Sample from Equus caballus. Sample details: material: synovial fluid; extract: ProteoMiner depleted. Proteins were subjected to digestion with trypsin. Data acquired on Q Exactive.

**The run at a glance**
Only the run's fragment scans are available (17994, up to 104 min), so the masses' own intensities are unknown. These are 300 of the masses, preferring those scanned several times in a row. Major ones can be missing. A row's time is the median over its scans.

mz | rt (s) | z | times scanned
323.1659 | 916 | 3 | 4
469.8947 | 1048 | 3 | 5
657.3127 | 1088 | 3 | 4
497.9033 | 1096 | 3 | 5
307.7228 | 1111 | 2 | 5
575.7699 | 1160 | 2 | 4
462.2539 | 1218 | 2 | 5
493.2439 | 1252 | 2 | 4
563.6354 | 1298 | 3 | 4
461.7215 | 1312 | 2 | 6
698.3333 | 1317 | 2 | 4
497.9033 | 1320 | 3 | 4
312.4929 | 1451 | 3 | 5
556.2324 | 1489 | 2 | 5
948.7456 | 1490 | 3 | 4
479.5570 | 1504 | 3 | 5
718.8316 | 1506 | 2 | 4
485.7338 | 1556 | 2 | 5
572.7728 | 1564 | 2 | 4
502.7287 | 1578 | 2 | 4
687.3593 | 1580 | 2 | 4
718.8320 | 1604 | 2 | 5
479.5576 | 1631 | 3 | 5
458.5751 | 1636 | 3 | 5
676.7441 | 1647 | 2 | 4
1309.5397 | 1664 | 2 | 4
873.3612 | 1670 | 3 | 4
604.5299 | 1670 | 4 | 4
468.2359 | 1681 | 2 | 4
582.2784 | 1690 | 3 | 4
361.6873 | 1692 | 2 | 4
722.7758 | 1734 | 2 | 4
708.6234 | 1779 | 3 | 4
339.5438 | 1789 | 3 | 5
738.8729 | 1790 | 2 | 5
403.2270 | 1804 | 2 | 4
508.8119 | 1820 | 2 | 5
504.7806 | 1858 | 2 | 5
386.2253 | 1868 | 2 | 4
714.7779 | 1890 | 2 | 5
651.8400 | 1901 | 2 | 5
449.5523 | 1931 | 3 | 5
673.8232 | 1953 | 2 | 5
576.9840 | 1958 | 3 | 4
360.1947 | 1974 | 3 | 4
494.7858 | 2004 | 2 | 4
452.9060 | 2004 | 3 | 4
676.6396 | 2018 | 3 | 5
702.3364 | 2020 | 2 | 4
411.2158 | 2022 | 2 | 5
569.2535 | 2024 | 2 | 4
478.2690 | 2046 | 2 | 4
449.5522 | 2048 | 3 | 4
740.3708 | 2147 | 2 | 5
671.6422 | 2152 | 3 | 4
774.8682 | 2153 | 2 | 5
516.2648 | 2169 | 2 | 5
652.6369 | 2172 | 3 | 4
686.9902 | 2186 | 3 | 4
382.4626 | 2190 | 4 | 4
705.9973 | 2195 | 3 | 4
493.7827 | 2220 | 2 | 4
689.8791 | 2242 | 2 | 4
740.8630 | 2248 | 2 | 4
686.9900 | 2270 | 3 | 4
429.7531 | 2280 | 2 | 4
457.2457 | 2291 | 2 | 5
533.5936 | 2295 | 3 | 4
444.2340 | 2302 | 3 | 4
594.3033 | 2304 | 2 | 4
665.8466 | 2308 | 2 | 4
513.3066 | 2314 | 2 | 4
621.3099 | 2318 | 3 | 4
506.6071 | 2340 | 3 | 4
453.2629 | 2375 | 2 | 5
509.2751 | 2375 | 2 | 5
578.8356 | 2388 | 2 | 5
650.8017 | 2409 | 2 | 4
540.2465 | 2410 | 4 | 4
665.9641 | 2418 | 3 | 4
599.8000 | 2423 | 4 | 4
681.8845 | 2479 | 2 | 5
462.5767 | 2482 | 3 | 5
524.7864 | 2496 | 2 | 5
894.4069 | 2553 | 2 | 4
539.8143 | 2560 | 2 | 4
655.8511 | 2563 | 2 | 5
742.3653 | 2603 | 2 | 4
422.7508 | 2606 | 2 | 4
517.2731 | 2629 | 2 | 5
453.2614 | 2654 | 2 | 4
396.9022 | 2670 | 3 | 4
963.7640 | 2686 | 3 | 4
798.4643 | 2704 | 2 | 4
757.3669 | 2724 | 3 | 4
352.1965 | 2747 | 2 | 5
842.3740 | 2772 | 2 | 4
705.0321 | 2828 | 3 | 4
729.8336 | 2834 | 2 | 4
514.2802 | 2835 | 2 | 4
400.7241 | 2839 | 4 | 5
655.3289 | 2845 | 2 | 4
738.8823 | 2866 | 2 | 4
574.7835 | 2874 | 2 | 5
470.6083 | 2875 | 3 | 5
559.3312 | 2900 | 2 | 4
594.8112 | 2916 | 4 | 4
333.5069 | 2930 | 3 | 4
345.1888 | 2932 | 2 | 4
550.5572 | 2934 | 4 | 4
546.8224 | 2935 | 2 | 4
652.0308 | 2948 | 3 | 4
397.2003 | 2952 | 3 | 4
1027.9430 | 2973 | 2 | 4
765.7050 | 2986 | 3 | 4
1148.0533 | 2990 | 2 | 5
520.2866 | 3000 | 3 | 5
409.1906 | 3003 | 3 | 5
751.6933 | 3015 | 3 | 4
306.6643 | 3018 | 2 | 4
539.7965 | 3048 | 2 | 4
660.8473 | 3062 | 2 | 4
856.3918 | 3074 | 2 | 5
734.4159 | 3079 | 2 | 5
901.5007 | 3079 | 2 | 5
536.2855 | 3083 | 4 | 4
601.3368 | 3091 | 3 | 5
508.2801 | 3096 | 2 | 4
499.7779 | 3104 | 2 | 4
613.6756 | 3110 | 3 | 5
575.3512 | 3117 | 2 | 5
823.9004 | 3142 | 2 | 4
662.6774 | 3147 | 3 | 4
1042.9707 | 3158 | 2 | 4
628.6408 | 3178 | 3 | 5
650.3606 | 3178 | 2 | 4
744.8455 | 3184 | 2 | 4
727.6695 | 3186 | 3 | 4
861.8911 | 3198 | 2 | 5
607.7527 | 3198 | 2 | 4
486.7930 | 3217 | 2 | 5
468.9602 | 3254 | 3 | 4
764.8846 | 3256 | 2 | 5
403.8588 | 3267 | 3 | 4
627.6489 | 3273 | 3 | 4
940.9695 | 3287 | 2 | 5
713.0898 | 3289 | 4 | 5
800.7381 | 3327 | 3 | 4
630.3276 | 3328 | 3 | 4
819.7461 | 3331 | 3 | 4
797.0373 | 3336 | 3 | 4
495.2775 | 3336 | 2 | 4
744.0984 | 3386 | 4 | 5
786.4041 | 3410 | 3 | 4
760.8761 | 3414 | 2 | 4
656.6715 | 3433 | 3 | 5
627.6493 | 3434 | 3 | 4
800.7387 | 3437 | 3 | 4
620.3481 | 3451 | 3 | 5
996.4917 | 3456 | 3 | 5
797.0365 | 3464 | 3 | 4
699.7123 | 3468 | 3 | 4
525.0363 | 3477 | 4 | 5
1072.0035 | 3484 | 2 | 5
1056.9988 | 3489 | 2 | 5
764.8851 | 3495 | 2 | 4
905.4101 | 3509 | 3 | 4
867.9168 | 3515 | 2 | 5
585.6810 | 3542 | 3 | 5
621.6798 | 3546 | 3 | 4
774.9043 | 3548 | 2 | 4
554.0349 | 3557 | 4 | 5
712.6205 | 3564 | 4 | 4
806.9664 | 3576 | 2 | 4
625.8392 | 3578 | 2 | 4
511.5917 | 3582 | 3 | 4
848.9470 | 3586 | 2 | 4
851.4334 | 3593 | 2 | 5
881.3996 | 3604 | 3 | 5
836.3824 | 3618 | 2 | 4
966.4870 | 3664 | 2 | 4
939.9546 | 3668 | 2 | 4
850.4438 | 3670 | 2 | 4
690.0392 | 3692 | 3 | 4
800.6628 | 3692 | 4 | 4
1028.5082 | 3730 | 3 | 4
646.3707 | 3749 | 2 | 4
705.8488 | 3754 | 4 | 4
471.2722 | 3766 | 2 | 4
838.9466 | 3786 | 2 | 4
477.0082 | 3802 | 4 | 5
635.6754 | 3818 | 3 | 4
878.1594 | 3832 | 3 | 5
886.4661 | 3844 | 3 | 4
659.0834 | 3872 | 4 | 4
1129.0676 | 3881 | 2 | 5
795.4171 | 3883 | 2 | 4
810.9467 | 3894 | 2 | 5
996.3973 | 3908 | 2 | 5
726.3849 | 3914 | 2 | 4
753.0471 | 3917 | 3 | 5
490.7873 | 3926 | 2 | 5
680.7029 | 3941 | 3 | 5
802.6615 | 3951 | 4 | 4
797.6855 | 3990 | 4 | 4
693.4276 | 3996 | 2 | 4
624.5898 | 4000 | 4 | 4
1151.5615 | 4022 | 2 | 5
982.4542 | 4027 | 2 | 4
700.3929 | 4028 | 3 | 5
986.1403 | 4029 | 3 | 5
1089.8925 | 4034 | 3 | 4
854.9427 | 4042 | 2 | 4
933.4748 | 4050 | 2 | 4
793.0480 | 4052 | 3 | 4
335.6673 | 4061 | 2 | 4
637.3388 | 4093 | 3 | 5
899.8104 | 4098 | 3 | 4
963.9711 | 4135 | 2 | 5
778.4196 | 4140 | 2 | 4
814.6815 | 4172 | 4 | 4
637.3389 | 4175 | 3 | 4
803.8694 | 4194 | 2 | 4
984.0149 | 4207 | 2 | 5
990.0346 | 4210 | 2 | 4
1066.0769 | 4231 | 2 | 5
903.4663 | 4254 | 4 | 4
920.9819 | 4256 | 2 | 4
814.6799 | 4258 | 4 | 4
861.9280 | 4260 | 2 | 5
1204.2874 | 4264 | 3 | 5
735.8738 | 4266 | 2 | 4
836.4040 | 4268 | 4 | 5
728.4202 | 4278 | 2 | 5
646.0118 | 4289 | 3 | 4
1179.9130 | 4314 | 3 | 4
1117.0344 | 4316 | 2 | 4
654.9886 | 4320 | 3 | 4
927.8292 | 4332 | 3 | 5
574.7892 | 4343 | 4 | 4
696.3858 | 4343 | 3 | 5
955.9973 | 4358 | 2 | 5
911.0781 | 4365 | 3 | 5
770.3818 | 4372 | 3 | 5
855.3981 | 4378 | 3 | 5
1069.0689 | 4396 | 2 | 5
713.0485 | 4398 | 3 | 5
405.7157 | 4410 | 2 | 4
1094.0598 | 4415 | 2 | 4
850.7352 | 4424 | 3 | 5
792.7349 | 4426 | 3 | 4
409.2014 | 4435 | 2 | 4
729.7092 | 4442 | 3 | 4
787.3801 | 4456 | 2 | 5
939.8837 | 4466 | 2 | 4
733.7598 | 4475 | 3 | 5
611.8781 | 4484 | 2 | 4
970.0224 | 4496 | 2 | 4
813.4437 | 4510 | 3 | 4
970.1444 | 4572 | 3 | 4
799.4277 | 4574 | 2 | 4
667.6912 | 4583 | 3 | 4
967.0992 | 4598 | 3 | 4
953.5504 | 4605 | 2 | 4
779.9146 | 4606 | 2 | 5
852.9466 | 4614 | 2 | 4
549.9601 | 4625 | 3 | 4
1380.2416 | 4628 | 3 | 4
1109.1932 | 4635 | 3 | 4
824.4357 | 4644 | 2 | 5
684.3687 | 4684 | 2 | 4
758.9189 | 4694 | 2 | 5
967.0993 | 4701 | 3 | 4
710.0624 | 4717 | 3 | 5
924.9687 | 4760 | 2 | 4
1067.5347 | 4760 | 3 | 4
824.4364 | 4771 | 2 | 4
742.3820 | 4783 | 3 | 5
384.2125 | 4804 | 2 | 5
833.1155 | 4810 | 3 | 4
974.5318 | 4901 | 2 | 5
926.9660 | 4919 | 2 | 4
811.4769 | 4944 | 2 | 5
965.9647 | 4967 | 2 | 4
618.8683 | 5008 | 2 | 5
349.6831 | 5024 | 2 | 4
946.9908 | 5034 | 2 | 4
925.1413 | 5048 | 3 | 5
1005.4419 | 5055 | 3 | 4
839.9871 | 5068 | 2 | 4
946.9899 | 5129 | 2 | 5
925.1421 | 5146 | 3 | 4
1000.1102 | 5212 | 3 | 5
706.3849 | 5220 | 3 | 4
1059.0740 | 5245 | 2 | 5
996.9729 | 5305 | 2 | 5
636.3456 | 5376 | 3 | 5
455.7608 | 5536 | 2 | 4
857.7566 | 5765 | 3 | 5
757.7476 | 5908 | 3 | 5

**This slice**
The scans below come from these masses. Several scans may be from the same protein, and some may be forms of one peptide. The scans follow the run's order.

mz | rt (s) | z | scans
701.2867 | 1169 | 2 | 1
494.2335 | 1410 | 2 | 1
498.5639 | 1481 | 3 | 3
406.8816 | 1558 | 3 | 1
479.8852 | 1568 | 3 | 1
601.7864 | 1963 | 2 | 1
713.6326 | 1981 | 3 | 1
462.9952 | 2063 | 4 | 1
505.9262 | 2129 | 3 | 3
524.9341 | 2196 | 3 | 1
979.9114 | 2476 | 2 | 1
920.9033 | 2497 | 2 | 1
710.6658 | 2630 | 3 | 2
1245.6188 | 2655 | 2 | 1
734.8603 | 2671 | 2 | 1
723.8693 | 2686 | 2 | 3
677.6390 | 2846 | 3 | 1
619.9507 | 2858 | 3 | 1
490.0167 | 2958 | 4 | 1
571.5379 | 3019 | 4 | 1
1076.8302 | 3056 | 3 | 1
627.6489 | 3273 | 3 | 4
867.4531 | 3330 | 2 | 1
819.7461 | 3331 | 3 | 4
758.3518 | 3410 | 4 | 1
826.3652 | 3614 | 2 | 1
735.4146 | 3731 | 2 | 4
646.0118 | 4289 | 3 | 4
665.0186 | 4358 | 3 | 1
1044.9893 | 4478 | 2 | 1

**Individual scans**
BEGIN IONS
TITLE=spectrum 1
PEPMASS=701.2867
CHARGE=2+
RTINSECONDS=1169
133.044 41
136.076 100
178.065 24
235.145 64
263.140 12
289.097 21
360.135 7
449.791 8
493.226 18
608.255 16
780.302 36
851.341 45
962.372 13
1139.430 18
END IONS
Peak labels: 493.226: y5, 608.255: y6 +D, 780.302: y8 +GD, 851.341: y9 +A, 1139.430: y11 +C(cam)Q, 263.140: b2 +YV, 962.372: y10-NH3, 235.145: a2, 289.097: internal-C(cam)Q, 360.135: internal-C(cam)QA, 133.044: imm(C(cam)), 136.076: imm(Y)
Match: YVC(cam)QAGDDSSGDK (fairly confident)

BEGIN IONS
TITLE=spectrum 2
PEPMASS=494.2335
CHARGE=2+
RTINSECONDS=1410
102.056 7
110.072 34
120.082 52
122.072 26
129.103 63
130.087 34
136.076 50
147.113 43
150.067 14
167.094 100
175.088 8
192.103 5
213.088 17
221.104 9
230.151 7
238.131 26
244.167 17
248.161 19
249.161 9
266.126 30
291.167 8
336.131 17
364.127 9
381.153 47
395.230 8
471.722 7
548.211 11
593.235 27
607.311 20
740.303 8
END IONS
Peak labels: 147.113: y1 +K, 248.161: y2 +T, 395.230: y3 +F, 607.311: y5 +PD, 266.126: b2 +(cam)-HA, 381.153: b3 +D, 593.235: b5 +PD, 740.303: b6 +F, 129.103: y1-H2O, 130.087: y1-NH3, 230.151: y2-H2O, 167.094: a1, 238.131: a2, 213.088: internal-DP, 110.072: imm(H), 120.082: imm(F)
Match: (cam)-HADPDFTK (tentative); H(cam)ADPDFTK (doubtful)

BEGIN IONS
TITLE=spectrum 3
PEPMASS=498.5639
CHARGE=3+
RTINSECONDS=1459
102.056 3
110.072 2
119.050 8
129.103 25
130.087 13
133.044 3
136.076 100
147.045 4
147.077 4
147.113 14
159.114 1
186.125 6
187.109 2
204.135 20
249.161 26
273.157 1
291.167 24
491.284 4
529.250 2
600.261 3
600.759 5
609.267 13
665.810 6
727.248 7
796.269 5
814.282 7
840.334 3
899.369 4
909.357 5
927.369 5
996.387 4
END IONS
Peak labels: 147.113: y1 +K, 204.135: y2 +G, 291.167: y3 +S, 491.284: y5 +SI, 529.250: y9++, 609.267: y10++ +C(cam), 665.810: y11++ +I, 129.103: y1-H2O, 130.087: y1-NH3, 186.125: y2-H2O, 187.109: y2-NH3, 273.157: y3-H2O, 600.261: y10-H2O++, 600.759: y10-NH3++, 249.161: a2, 102.056: imm(E), 110.072: imm(H), 133.044: imm(C(cam)), 136.076: imm(Y)
Match: YIC(cam)EH(cam)QDSISGK (tentative); YIC(cam)E(cam)HQDSISGK (doubtful); YIC(cam)EHQD(cam)SISGK (doubtful)

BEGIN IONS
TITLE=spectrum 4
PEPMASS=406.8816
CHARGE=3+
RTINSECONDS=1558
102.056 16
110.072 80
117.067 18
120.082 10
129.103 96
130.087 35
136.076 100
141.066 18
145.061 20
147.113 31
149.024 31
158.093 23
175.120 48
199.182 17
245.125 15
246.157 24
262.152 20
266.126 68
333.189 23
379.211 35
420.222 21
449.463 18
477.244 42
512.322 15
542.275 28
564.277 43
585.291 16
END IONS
Peak labels: 175.120: y1 +R, 262.152: y2 +S, 333.189: y3 +A, 420.222: y4 +S, 477.244: y5 +G, 564.277: y6 +S, 266.126: b3 +AGH, 379.211: b4 +I, 542.275: b5 +Y, 158.093: y1-NH3, 245.125: y2-NH3, 117.067: internal-SG-CO, 145.061: internal-SG, 110.072: imm(H), 136.076: imm(Y)
Match: AGHIYISGSASR (confident)

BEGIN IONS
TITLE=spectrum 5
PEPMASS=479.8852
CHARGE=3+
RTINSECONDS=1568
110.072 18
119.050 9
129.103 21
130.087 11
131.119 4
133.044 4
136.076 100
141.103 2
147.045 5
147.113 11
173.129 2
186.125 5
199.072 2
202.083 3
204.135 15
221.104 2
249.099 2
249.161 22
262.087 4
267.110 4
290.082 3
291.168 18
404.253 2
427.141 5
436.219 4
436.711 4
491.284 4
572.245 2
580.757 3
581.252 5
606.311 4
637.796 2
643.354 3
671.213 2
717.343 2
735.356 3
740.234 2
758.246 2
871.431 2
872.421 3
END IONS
Peak labels: 147.113: y1 +K, 204.135: y2 +G, 291.168: y3 +S, 404.253: y4 +I, 491.284: y5 +S, 606.311: y6 +D, 735.356: y7 +Q(deam), 872.421: y8 +H, 436.711: y8++, 581.252: y10++ +C(cam)E, 637.796: y11++ +I, 129.103: y1-H2O, 130.087: y1-NH3, 186.125: y2-H2O, 717.343: y7-H2O, 572.245: y10-H2O++, 249.161: a2, 249.099: internal-EH-H2O, 262.087: internal-C(cam)E-CO, 267.110: internal-EH, 290.082: internal-C(cam)E, 427.141: internal-C(cam)EH, 110.072: imm(H), 133.044: imm(C(cam)), 136.076: imm(Y)
Match: YIC(cam)EHQ(deam)DSISGK (confident)

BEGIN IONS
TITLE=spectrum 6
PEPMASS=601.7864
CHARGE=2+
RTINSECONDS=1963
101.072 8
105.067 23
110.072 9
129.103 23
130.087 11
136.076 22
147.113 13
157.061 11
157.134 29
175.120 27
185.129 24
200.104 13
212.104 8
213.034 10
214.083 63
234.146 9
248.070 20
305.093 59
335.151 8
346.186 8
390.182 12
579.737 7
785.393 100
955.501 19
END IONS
Peak labels: 175.120: y1 +R, 346.186: y3 +NG, 785.393: y7, 955.501: y9 +GL, 248.070: b2 +SC(cam), 305.093: b3 +G, 212.104: internal-PN
Match: SC(cam)GLPNVENGR (confident)

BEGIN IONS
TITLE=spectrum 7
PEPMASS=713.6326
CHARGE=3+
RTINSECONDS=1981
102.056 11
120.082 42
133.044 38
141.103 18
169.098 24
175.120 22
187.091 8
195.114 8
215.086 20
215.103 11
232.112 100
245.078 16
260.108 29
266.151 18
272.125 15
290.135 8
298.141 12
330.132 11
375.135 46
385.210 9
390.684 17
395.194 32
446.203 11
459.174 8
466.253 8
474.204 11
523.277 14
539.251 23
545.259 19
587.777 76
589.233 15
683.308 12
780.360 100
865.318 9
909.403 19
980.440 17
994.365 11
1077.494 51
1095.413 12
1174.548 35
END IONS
Peak labels: 175.120: y1 +R, 466.253: y4 +PGH, 523.277: y5 +G, 683.308: y6 +C(cam), 780.360: y7 +P, 390.684: y7++, 909.403: y8 +E, 980.440: y9 +A, 1077.494: y10 +P, 539.251: y10++, 1174.548: y11 +P, 587.777: y11++, 260.108: b2 +C(cam)V, 375.135: b3 +D, 474.204: b4 +V, 589.233: b5 +D, 446.203: y8-H2O++, 133.044: a1, 232.112: a2, 141.103: internal-PA-CO, 169.098: internal-PA, 195.114: internal-PP, 215.103: internal-VD, 245.078: internal-DE, 266.151: internal-PPA, 298.141: internal-PAE, 330.132: internal-DVD, 395.194: internal-PPAE, 459.174: internal-DVDE, 102.056: imm(E)
Match: C(cam)VDVDEC(cam)SPPAEPC(cam)GPGHR (confident)

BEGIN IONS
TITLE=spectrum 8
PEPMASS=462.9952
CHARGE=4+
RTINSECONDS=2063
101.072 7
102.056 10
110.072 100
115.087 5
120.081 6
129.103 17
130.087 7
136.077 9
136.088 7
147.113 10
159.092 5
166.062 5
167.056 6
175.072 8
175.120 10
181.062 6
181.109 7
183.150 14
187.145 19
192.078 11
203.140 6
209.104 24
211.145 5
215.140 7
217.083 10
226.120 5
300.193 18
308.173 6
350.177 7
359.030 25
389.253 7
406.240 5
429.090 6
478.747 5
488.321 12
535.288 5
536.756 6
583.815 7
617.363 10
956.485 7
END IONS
Peak labels: 175.120: y1 +R, 389.253: y3 +TL, 488.321: y4 +V, 617.363: y5 +E, 956.485: y8 +SDH, 478.747: y8++, 535.288: y9++ +I, 583.815: y10++ +P, 209.104: b2 +AH, 308.173: b3 +V, 181.109: a2, 183.150: internal-PI-CO, 187.145: internal-TL-CO, 211.145: internal-PI, 215.140: internal-TL, 102.056: imm(E), 110.072: imm(H)
Match: AHVTHHPISDHEVTLR (confident)

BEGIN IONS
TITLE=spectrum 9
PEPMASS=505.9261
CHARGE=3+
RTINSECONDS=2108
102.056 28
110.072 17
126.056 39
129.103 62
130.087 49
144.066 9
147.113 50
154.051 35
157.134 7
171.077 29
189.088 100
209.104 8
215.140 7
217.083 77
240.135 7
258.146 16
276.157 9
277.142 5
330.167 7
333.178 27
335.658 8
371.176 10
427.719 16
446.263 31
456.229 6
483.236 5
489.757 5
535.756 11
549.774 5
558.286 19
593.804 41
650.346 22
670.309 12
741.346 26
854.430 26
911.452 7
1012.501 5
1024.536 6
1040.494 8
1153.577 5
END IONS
Peak labels: 147.113: y1 +K, 276.157: y2 +E, 333.178: y3 +G, 446.263: y4 +L, 489.757: y8++, 558.286: y9++ +H, 593.804: y10++ +A, 650.346: y11++ +I, 217.083: b2 +SE, 330.167: b3 +I, 535.756: b9++, 129.103: y1-H2O, 130.087: y1-NH3, 258.146: y2-H2O, 549.774: y9-NH3++, 189.088: a2, 209.104: internal-AH, 102.056: imm(E), 110.072: imm(H)
Match: SEIAHRFNDLGEK (confident)

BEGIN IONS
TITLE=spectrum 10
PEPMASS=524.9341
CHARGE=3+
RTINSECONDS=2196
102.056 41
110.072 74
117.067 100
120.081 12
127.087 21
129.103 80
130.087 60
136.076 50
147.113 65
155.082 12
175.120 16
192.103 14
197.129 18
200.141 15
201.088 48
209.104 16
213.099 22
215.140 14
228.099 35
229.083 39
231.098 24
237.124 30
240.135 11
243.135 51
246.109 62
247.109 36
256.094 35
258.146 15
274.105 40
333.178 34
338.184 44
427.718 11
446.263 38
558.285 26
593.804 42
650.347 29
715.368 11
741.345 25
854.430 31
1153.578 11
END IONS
Relative to scan 9, this peptide measures about 57.02 Da heavier. Shared peaks include scan 9's y1, y3, y4, y9++, y10++ and y11++. Moved by the same mass: that scan's b2 to 274.105.
Peak labels: 147.113: y1 +K, 333.178: y3 +GE, 446.263: y4 +L, 558.285: y9++, 593.804: y10++ +A, 650.347: y11++ +I, 274.105: b2 +(cam)-SE, 129.103: y1-H2O, 130.087: y1-NH3, 258.146: y2-H2O, 256.094: b2-H2O, 117.067: a1, 246.109: a2, 209.104: internal-AH, 215.140: internal-EI-CO, 243.135: internal-EI, 102.056: imm(E), 110.072: imm(H), 120.081: imm(F)
Match: (cam)-SEIAHRFNDLGEK (leaning); SE(cam)IAHRFNDLGEK (doubtful)

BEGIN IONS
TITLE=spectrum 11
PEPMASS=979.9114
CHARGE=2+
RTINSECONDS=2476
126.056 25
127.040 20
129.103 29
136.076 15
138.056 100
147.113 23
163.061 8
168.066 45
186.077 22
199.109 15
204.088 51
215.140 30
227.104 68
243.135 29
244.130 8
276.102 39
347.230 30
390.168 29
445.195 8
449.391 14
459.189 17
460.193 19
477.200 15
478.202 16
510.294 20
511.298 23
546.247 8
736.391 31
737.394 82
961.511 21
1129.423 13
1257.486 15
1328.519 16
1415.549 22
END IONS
Peak labels: 276.102: y2 +PC(cam), 546.247: y4 +RN, 1129.423: y8, 1257.486: y9 +Q, 1328.519: y10 +A, 1415.549: y11 +S, 243.135: b2 +LE, 445.195: b4 +SD, 215.140: a2, 136.076: imm(Y)
Match: LESDVSAQMEYC(cam)RNPC(cam) (confident)

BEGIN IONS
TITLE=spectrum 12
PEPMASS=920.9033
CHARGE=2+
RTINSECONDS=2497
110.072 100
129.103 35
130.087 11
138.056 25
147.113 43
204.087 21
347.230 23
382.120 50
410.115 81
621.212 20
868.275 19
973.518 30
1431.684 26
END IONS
Peak labels: 147.113: y1 +K, 347.230: y3 +SI, 973.518: y9, 1431.684: y13, 410.115: b3 +C(pyrocam)EH, 621.212: b5 +PN, 868.275: b7 +SC(cam), 129.103: y1-H2O, 130.087: y1-NH3, 382.120: a3, 110.072: imm(H)
Match: C(pyrocam)EHPNSC(cam)PLSAEESIK (tentative)

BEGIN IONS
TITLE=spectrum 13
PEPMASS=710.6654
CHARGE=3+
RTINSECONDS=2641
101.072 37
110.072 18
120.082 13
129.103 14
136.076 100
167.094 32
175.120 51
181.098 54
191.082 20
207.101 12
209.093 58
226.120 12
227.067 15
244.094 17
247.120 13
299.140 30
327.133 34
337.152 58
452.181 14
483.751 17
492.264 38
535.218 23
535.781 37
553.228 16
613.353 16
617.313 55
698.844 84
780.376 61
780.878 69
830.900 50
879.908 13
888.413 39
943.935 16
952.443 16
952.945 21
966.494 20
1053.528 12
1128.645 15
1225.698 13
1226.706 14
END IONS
Peak labels: 175.120: y1 +R, 492.264: y8++, 535.781: y9++ +S, 617.313: y10++ +Y, 698.844: y11++ +Y, 780.376: y12++ +Y, 830.900: y13++ +T, 888.413: y14++ +D, 952.443: y15++ +Q, 966.494: y8-NH3, 483.751: y8-NH3++, 1053.528: y9-NH3, 879.908: y14-NH3++, 943.935: y15-NH3++, 209.093: b2-H2O, 337.152: b3-H2O, 452.181: b4-H2O, 553.228: b5-H2O, 226.120: internal-PQ, 244.094: internal-QD, 299.140: internal-YY-CO, 327.133: internal-YY, 101.072: imm(Q), 110.072: imm(H), 120.082: imm(F), 136.076: imm(Y), 780.878: y12++ iso1, 952.945: y15++ iso1
Match: EPQDTYYYSPFSSPHRR (confident)

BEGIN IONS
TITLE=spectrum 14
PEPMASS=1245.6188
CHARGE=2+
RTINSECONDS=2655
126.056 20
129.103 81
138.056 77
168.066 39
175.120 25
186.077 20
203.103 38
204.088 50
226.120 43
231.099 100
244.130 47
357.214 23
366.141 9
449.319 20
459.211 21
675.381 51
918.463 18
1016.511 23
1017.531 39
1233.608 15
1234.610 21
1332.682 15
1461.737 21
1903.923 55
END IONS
Peak labels: 175.120: y1 +R, 675.381: y6, 918.463: y8 +QD, 1017.531: y9 +V, 1233.608: y11 +TD, 1332.682: y12 +V, 1903.923: y17, 1016.511: y18++ +K, 231.099: b2 +TE, 459.211: b4 +ID, 203.103: a2, 244.130: internal-DK, 357.214: internal-IDK, 1234.610: y11 iso1
Match: TEIDKPSQMQVTDVQDNSISVR (fairly confident)

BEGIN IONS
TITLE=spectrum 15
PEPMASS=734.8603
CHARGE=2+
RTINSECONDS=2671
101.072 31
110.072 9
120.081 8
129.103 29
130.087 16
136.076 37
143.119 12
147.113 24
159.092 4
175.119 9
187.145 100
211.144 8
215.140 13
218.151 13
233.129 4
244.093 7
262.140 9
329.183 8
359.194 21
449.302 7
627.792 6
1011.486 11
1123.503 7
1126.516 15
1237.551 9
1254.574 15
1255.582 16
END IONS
Peak labels: 147.113: y1 +K, 218.151: y2 +A, 1011.486: y8, 1126.516: y9 +D, 1254.574: y10 +Q, 627.792: y10++, 215.140: b2 +TI, 1123.503: b9, 129.103: y1-H2O, 130.087: y1-NH3, 329.183: y3-NH3, 1237.551: y10-NH3, 187.145: a2, 244.093: internal-QD, 101.072: imm(Q), 159.092: imm(W), 1255.582: y10 iso1
Match: TIQDSEIWQQAK and a sodium ion in place of a proton (+21.982 Da), position not fixed by the fragments (fairly confident)

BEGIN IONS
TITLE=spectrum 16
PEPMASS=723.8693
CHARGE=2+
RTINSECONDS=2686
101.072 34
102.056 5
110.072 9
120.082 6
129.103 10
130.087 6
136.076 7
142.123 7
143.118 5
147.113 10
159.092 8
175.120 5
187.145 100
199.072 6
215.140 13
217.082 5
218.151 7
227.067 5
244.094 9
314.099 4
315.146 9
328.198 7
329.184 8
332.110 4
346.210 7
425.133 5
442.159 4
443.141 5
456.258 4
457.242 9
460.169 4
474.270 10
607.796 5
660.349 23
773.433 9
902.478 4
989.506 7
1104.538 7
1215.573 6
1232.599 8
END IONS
Against scan 15, this peptide measures about 21.98 Da lighter. Recurring here: scan 15's b2, y1 and y2. Shifted by that mass: scan 15's y8 to 989.506, y9 to 1104.538, y10 to 1232.599.
Peak labels: 147.113: y1 +K, 218.151: y2 +A, 346.210: y3 +Q, 474.270: y4 +Q, 660.349: y5 +W, 773.433: y6 +I, 902.478: y7 +E, 989.506: y8 +S, 1104.538: y9 +D, 1232.599: y10 +Q, 215.140: b2 +TI, 129.103: y1-H2O, 130.087: y1-NH3, 328.198: y3-H2O, 329.184: y3-NH3, 456.258: y4-H2O, 457.242: y4-NH3, 1215.573: y10-NH3, 607.796: y10-H2O++, 187.145: a2, 199.072: internal-SE-H2O, 217.082: internal-SE, 244.094: internal-QD, 314.099: internal-DSE-H2O, 315.146: internal-WQ, 332.110: internal-DSE, 460.169: internal-QDSE, 101.072: imm(Q), 102.056: imm(E), 159.092: imm(W)
Match: TIQDSEIWQQAK (confident)

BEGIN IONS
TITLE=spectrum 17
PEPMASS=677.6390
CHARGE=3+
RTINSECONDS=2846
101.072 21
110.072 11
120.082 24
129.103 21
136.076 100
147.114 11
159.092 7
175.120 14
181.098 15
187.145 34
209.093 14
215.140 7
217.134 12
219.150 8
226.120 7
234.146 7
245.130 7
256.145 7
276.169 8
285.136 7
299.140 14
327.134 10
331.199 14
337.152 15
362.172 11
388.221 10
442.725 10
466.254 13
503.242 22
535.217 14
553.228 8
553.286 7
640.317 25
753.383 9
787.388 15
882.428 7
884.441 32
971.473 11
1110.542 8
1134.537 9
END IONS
Peak labels: 175.120: y1 +R, 466.254: y3 +PH(cam), 553.286: y4 +S, 640.317: y5 +S, 787.388: y6 +F, 884.441: y7 +P, 442.725: y7++, 971.473: y8 +S, 1134.537: y9 +Y, 209.093: b2-H2O, 337.152: b3-H2O, 553.228: b5-H2O, 217.134: internal-PF-CO, 226.120: internal-PQ, 245.130: internal-PF, 299.140: internal-YY-CO, 327.134: internal-YY, 101.072: imm(Q), 110.072: imm(H), 120.082: imm(F), 136.076: imm(Y)
Match: EPQDTYYYSPFSSPH(cam)R (leaning)

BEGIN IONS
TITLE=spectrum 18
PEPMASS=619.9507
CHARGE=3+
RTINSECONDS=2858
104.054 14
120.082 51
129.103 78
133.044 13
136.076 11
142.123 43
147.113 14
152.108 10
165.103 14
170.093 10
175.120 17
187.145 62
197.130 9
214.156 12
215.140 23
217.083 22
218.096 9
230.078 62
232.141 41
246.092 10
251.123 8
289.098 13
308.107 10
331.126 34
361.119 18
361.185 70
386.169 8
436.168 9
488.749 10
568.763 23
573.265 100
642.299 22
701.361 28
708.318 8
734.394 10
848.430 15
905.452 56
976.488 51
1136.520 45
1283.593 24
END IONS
Peak labels: 175.120: y1 +R, 232.141: y2 +G, 361.185: y3 +E, 573.265: y5 +PD, 701.361: y6 +K, 848.430: y7 +F, 905.452: y8 +G, 976.488: y9 +A, 488.749: y9++, 1136.520: y10 +C(cam), 568.763: y10++, 1283.593: y11 +F, 642.299: y11++, 215.140: b2 +IT, 197.130: b2-H2O, 187.145: a2, 217.083: internal-TD, 218.096: internal-NM-CO, 230.078: internal-DN, 246.092: internal-NM, 289.098: internal-C(cam)AG, 308.107: internal-FC(cam), 331.126: internal-TDN, 361.119: internal-DNM, 436.168: internal-FC(cam)AG, 104.054: imm(M), 120.082: imm(F), 133.044: imm(C(cam))
Match: ITDNMFC(cam)AGFKPDEGR (confident)

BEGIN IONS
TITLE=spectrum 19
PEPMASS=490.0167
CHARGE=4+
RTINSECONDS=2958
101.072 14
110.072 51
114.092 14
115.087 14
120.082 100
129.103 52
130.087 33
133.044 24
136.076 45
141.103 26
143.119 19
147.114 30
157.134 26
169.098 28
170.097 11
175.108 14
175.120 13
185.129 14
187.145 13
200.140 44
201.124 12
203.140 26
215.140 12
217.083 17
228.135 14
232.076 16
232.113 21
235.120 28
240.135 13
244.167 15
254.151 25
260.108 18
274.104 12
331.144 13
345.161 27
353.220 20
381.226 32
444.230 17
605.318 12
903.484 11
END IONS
Peak labels: 147.114: y1 +K, 381.226: y3 +PH, 605.318: y5 +SH, 903.484: y8 +GIQ, 185.129: b2 +IA, 345.161: b3 +C(cam), 444.230: b4 +V, 129.103: y1-H2O, 130.087: y1-NH3, 157.134: a2, 274.104: internal-TDG, 331.144: internal-AC(cam)V, 101.072: imm(Q), 110.072: imm(H), 133.044: imm(C(cam))
Match: IAC(cam)VLPALTDGIQSHPHK (fairly confident)

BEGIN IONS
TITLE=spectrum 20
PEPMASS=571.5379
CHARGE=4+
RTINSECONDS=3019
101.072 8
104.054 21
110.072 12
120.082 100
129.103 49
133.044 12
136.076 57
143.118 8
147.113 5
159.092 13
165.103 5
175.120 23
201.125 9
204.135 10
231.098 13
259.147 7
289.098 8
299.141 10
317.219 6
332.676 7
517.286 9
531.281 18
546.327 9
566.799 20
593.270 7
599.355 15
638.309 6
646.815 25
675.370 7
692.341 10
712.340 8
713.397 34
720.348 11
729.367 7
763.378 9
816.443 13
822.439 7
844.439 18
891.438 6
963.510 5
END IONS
Peak labels: 175.120: y1 +R, 517.286: y4 +EGR, 259.147: y4++, 729.367: y6 +PD, 531.281: y9++ +GFK, 566.799: y10++ +A, 646.815: y11++ +C(cam), 720.348: y12++ +F, 599.355: b5, 713.397: b6 +N, 844.439: b7 +M, 712.340: y6-NH3, 816.443: a7, 289.098: internal-C(cam)AG, 104.054: imm(M), 120.082: imm(F), 133.044: imm(C(cam))
Match: IRITDNMFC(cam)AGFKPDEGRR (confident)

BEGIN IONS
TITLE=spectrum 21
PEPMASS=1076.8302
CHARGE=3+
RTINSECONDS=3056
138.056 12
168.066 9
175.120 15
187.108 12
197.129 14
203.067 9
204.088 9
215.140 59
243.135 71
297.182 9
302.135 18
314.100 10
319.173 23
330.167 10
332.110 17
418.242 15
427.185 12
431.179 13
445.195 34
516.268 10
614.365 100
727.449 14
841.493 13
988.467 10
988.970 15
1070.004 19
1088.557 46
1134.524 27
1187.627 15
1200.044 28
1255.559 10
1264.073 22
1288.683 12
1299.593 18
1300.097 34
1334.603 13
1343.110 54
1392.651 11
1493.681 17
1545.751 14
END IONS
Compared with scan 11, this peptide measures about 1269.66 Da heavier. The peaks in common include scan 11's b2 and b4. Moved by the same mass: that scan's y2 to 1545.751 (y14 here).
Peak labels: 175.120: y1 +R, 319.173: y3 +SG, 418.242: y4 +V, 614.365: y6 +PV, 727.449: y7 +I, 841.493: y8 +N, 1088.557: y10 +SC(cam), 1187.627: y11 +V, 1288.683: y12 +T, 1545.751: y14 +PC(cam), 988.467: y17++ +C(cam)RN, 1070.004: y18++ +Y, 1134.524: y19++ +E, 1200.044: y20++ +M, 1264.073: y21++ +Q, 1299.593: y22++ +A, 1343.110: y23++ +S, 1392.651: y24++ +V, 1493.681: y26++ +SD, 243.135: b2 +LE, 330.167: b3 +S, 445.195: b4 +D, 1255.559: y21-NH3++, 1334.603: y23-NH3++, 427.185: b4-H2O, 215.140: a2, 187.108: internal-VS, 197.129: internal-PV, 203.067: internal-SD, 302.135: internal-SDV, 314.100: internal-ESD-H2O, 332.110: internal-ESD, 431.179: internal-ESDV, 988.970: y17++ iso1, 1300.097: y22++ iso1
Match: LESDVSAQMEYC(cam)RNPC(cam)TVSC(cam)NIPVVSGR (confident)

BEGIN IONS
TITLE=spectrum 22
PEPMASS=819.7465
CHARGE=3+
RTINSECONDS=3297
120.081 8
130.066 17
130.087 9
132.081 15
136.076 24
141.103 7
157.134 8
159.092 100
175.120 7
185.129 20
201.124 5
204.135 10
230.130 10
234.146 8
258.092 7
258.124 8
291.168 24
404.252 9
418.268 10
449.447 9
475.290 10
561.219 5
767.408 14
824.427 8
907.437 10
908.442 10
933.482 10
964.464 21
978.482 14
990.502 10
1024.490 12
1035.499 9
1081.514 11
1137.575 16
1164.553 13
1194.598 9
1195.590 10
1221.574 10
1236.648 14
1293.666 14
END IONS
Peak labels: no assignments
Match: not identified

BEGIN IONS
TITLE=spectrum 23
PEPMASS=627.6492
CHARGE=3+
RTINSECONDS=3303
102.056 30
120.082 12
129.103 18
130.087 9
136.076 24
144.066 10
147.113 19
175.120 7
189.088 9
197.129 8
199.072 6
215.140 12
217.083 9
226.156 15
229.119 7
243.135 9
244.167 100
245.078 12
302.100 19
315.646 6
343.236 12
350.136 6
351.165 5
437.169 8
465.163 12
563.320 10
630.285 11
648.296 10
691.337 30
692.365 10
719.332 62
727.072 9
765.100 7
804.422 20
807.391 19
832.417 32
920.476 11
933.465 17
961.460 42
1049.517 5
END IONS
Peak labels: 147.113: y1 +K, 244.167: y2 +P, 343.236: y3 +V, 563.320: y5 +GY, 692.365: y6 +E, 807.391: y7 +D, 920.476: y8 +L, 1049.517: y9 +E, 648.296: b5, 719.332: b6 +A, 832.417: b7 +L, 961.460: b8 +E, 129.103: y1-H2O, 130.087: y1-NH3, 226.156: y2-H2O, 630.285: b5-H2O, 315.646: b5-H2O++, 351.165: b6-H2O++, 691.337: a6, 804.422: a7, 933.465: a8, 197.129: internal-VP, 215.140: internal-LE-CO, 217.083: internal-DE-CO, 229.119: internal-LD, 243.135: internal-LE, 245.078: internal-DE, 302.100: internal-DEG, 350.136: internal-EGY, 465.163: internal-DEGY, 102.056: imm(E), 120.082: imm(F), 136.076: imm(Y)
Match: RPC(cam)FSALELDEGYVPK (confident)

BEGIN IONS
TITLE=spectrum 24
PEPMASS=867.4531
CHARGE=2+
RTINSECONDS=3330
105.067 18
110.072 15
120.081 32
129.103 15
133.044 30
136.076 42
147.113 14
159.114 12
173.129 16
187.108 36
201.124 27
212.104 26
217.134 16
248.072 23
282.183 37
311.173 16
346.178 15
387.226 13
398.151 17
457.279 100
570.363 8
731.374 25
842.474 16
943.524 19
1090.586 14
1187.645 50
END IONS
Peak labels: 147.113: y1 +K, 457.279: y4 +PNV, 570.363: y5 +L, 842.474: y8 +SAN, 943.524: y9 +T, 1090.586: y10 +F, 1187.645: y11 +P, 187.108: b2 +VS, 387.226: b4 +IS, 129.103: y1-H2O, 282.183: b3-H2O, 159.114: a2, 173.129: internal-SI-CO, 201.124: internal-SI, 212.104: internal-PN, 248.072: internal-SC(cam), 311.173: internal-PNV, 346.178: internal-PFT, 120.081: imm(F), 133.044: imm(C(cam))
Match: VSISC(cam)PFTSANLPNVK (confident)

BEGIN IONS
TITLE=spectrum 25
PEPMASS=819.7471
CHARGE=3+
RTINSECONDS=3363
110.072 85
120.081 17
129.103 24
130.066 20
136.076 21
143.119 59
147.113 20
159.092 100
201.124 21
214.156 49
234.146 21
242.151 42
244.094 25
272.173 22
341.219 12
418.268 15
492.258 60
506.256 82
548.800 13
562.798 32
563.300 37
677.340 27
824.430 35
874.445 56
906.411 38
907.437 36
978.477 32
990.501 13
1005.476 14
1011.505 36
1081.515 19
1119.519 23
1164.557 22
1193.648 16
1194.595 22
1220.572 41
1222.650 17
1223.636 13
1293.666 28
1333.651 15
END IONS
Peak labels: 147.113: y1 +K, 234.146: y2 +S, 418.268: y4 +AL, 907.437: y9, 978.477: y10 +A, 1164.557: y11 +W, 242.151: b2 +(cam)-LA, 341.219: b3 +V, 824.430: b8, 1081.515: b10 +PC(cam), 1194.595: b11 +L, 1293.666: b12 +V, 129.103: y1-H2O, 201.124: y4-NH3++, 143.119: a1, 214.156: a2, 110.072: imm(H), 159.092: imm(W)
Match: (cam)-LAVTTHGSPC(cam)LVWASSDAEALSK (leaning)

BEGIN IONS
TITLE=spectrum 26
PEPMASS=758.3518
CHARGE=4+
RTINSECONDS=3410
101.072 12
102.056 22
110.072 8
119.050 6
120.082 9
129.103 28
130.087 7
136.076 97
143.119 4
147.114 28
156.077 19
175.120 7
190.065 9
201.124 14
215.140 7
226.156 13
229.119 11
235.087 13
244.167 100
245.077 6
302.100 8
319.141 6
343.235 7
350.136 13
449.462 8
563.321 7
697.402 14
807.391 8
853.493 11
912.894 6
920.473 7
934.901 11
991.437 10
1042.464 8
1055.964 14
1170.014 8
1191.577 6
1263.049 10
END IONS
Peak labels: no assignments
Match: no reliable match

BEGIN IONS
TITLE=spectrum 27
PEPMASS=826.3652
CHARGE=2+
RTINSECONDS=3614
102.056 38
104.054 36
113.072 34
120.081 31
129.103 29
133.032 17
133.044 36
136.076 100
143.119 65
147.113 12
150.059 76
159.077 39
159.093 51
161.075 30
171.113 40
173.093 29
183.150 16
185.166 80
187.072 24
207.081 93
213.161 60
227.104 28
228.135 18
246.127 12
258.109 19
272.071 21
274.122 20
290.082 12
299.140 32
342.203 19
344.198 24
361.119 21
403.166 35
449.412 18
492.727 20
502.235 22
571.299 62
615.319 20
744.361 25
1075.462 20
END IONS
Peak labels: 150.059: y1 +M, 207.081: y2 +G, 213.161: b2 +LV, 342.203: b3 +E, 502.235: b4 +C(cam), 615.319: b5 +L, 744.361: b6 +E, 1075.462: b9 +GNC(cam), 185.166: a2, 228.135: internal-GLG, 258.109: internal-AEG, 361.119: internal-C(cam)AE, 403.166: internal-EC(cam)L, 102.056: imm(E), 104.054: imm(M), 133.044: imm(C(cam))
Match: LVEC(cam)LEGNC(cam)AEGLGM (confident)

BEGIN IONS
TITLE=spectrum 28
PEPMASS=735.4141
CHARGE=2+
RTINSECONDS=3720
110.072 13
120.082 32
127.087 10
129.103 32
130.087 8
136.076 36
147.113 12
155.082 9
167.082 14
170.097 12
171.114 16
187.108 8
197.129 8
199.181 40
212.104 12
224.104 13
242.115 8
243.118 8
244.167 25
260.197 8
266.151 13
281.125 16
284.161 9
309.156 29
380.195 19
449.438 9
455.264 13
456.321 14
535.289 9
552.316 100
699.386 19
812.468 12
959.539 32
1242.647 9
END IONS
Peak labels: 147.113: y1 +K, 244.167: y2 +P, 455.264: y4 +PN, 552.316: y5 +P, 699.386: y6 +F, 812.468: y7 +I, 959.539: y8 +F, 171.114: b2 +LG, 129.103: y1-H2O, 130.087: y1-NH3, 535.289: y5-NH3, 127.087: internal-GP-CO, 155.082: internal-GP, 187.108: internal-SV, 212.104: internal-PN, 224.104: internal-GPS-H2O, 242.115: internal-GPS, 266.151: internal-PSV-H2O, 284.161: internal-PSV, 309.156: internal-PPN, 120.082: imm(F)
Match: LGGPSVFIFPPNPK (confident)

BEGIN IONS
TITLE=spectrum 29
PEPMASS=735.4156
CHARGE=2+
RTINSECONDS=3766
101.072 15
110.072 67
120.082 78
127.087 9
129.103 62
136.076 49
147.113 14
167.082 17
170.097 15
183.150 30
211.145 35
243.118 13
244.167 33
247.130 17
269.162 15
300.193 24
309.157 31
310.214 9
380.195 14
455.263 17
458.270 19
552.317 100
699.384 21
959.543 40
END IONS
The same precursor as scan 28. The peaks in common include scan 28's y1, y2, y4, y5, y6 and y8.
Peak labels: 147.113: y1 +K, 244.167: y2 +P, 455.263: y4 +PN, 552.317: y5 +P, 699.384: y6 +F, 959.543: y8 +FI, 129.103: y1-H2O, 309.157: internal-PPN, 120.082: imm(F)
Match: LGGPSVFIFPPNPK (fairly confident)

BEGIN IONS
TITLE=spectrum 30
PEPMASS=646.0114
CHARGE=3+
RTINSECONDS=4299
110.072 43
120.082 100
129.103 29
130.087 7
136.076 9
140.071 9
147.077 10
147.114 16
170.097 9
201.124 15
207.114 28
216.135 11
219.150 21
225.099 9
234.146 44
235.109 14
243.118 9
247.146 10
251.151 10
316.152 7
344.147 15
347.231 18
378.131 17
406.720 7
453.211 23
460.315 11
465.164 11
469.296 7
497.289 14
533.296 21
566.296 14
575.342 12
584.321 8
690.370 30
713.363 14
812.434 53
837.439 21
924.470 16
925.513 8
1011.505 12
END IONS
Peak labels: 147.114: y1 +K, 234.146: y2 +S, 347.231: y3 +I, 460.315: y4 +L, 575.342: y5 +D, 690.370: y6 +D, 837.439: y7 +F, 924.470: y8 +S, 1011.505: y9 +S, 247.146: b2 +VF, 497.289: b4 +LH, 584.321: b5 +S, 812.434: b7 +LD, 406.720: b7++, 925.513: b8 +I, 129.103: y1-H2O, 130.087: y1-NH3, 216.135: y2-H2O, 219.150: a2, 469.296: a4, 201.124: internal-SL, 207.114: internal-SF-CO, 225.099: internal-HS, 235.109: internal-SF, 251.151: internal-LH, 316.152: internal-SLD, 344.147: internal-DDL, 378.131: internal-FDD, 453.211: internal-HSLD, 465.164: internal-SFDD, 110.072: imm(H), 120.082: imm(F)
Match: VFLHSLDISSFDDLISK (confident)

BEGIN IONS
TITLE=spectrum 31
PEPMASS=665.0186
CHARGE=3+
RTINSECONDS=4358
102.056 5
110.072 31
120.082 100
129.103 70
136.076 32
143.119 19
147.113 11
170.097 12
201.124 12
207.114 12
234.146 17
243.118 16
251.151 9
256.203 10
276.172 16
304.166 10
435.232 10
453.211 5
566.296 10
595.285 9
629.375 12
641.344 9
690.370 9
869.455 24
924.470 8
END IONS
Peak labels: 147.113: y1 +K, 234.146: y2 +S, 690.370: y6, 924.470: y8 +SF, 304.166: b2 +(cam)-VF, 641.344: b5 +LHS, 869.455: b7 +LD, 435.232: b7++, 129.103: a1, 276.172: a2, 201.124: internal-SL, 251.151: internal-LH, 453.211: internal-HSLD, 110.072: imm(H), 120.082: imm(F)
Match: (cam)-VFLHSLDISSFDDLISK (doubtful)

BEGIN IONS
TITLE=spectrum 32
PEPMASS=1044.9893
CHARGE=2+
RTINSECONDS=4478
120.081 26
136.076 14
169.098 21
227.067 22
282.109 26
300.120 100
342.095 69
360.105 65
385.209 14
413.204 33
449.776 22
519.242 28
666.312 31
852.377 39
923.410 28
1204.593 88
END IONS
Peak labels: 519.242: y4, 666.312: y5 +F, 852.377: y7 +AD, 923.410: y8 +A, 1204.593: y11 +PAL, 360.105: b3 +EDD, 227.067: b2-H2O, 342.095: b3-H2O, 169.098: internal-PA, 282.109: internal-PSD-H2O, 300.120: internal-PSD, 413.204: internal-DLPS, 120.081: imm(F)
Match: EDDLPSDLPALAADFAE(cam)DK (doubtful); EDDLPSDLPALAADFAED(cam)K (doubtful)

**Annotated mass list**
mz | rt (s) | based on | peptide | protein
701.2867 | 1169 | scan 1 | YVC(cam)QAGDDSSGDK | PIGR
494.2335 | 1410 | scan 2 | (cam)-HADPDFTK (uncertain) | ITIH2, if the peptide is right
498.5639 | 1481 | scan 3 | YIC(cam)EH(cam)QDSISGK (uncertain) | ALB, if the peptide is right
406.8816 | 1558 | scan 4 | AGHIYISGSASR | VTN
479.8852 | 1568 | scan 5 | YIC(cam)EHQ(deam)DSISGK | ALB
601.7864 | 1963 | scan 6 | SC(cam)GLPNVENGR | F13B
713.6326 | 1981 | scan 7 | C(cam)VDVDEC(cam)SPPAEPC(cam)GPGHR | FBLN1
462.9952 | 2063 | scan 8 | AHVTHHPISDHEVTLR | Ig-like domain-containing protein (A0A3Q2HJE2)
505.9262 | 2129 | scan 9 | SEIAHRFNDLGEK | ALB
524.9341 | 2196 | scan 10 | (cam)-SEIAHRFNDLGEK (uncertain) | ALB, if the peptide is right
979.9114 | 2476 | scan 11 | LESDVSAQMEYC(cam)RNPC(cam) | FGB
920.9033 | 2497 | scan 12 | C(pyrocam)EHPNSC(cam)PLSAEESIK (only a guess) | ITGBL1, if the peptide is right
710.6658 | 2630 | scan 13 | EPQDTYYYSPFSSPHRR | CLU
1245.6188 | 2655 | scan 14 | TEIDKPSQMQVTDVQDNSISVR | FN1
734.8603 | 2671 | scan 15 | TIQDSEIWQQAK, carrying a sodium ion in place of a proton (+21.982 Da) at an undetermined site | BPIFA2
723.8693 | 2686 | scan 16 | TIQDSEIWQQAK | BPIFA2
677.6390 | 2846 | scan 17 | EPQDTYYYSPFSSPH(cam)R (uncertain) | CLU, if the peptide is right
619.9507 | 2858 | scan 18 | ITDNMFC(cam)AGFKPDEGR | Prothrombin (F7BFJ1)
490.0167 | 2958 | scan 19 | IAC(cam)VLPALTDGIQSHPHK | Complement component C7 (A0A9L0TLN0)
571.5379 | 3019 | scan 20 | IRITDNMFC(cam)AGFKPDEGRR | Prothrombin (F7BFJ1)
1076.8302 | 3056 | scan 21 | LESDVSAQMEYC(cam)RNPC(cam)TVSC(cam)NIPVVSGR | FGB
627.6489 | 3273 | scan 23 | RPC(cam)FSALELDEGYVPK | ALB
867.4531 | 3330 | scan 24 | VSISC(cam)PFTSANLPNVK | PIGR
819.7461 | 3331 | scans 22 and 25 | (cam)-LAVTTHGSPC(cam)LVWASSDAEALSK (uncertain) | Prothrombin (F7BFJ1), if the peptide is right
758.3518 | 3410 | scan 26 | unassigned | -
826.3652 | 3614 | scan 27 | LVEC(cam)LEGNC(cam)AEGLGM | Prothrombin (F7BFJ1)
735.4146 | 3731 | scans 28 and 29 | LGGPSVFIFPPNPK | IGHM
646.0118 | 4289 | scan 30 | VFLHSLDISSFDDLISK | BPIFA2
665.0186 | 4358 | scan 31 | (cam)-VFLHSLDISSFDDLISK (only a guess) | BPIFA2, if the peptide is right
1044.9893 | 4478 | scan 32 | EDDLPSDLPALAADFAE(cam)DK (only a guess) | ALB, if the peptide is right

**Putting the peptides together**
- Scans 1 and 24: 2 peptides of Polymeric immunoglobulin receptor (PIGR, A0A9L0T780). These scans cover residues 248-263 and 319-331 of its 862 residues.
- Scans 5, 9 and 23: 3 peptides of Albumin (ALB, P35747). These scans cover residues 29-41, 286-297 and 508-523 of its 607 residues. Scans 3, 10 and 32 may belong here too.
- Scans 11 and 21: 2 peptides of Fibrinogen beta chain (FGB, F6PH38). These scans cover residues 216-243 of its 495 residues.
- Scans 15, 16 and 30: 2 peptides of BPI fold containing family A member 2 (BPIFA2, F7DU87). These scans cover residues 64-75 and 222-238 of its 249 residues. Scan 31 may belong here too.
- Scans 18, 20 and 27: 3 peptides of Prothrombin (F2, F7BFJ1). These scans cover residues 101-115 and 542-560 of its 622 residues. Scan 25 may belong here too.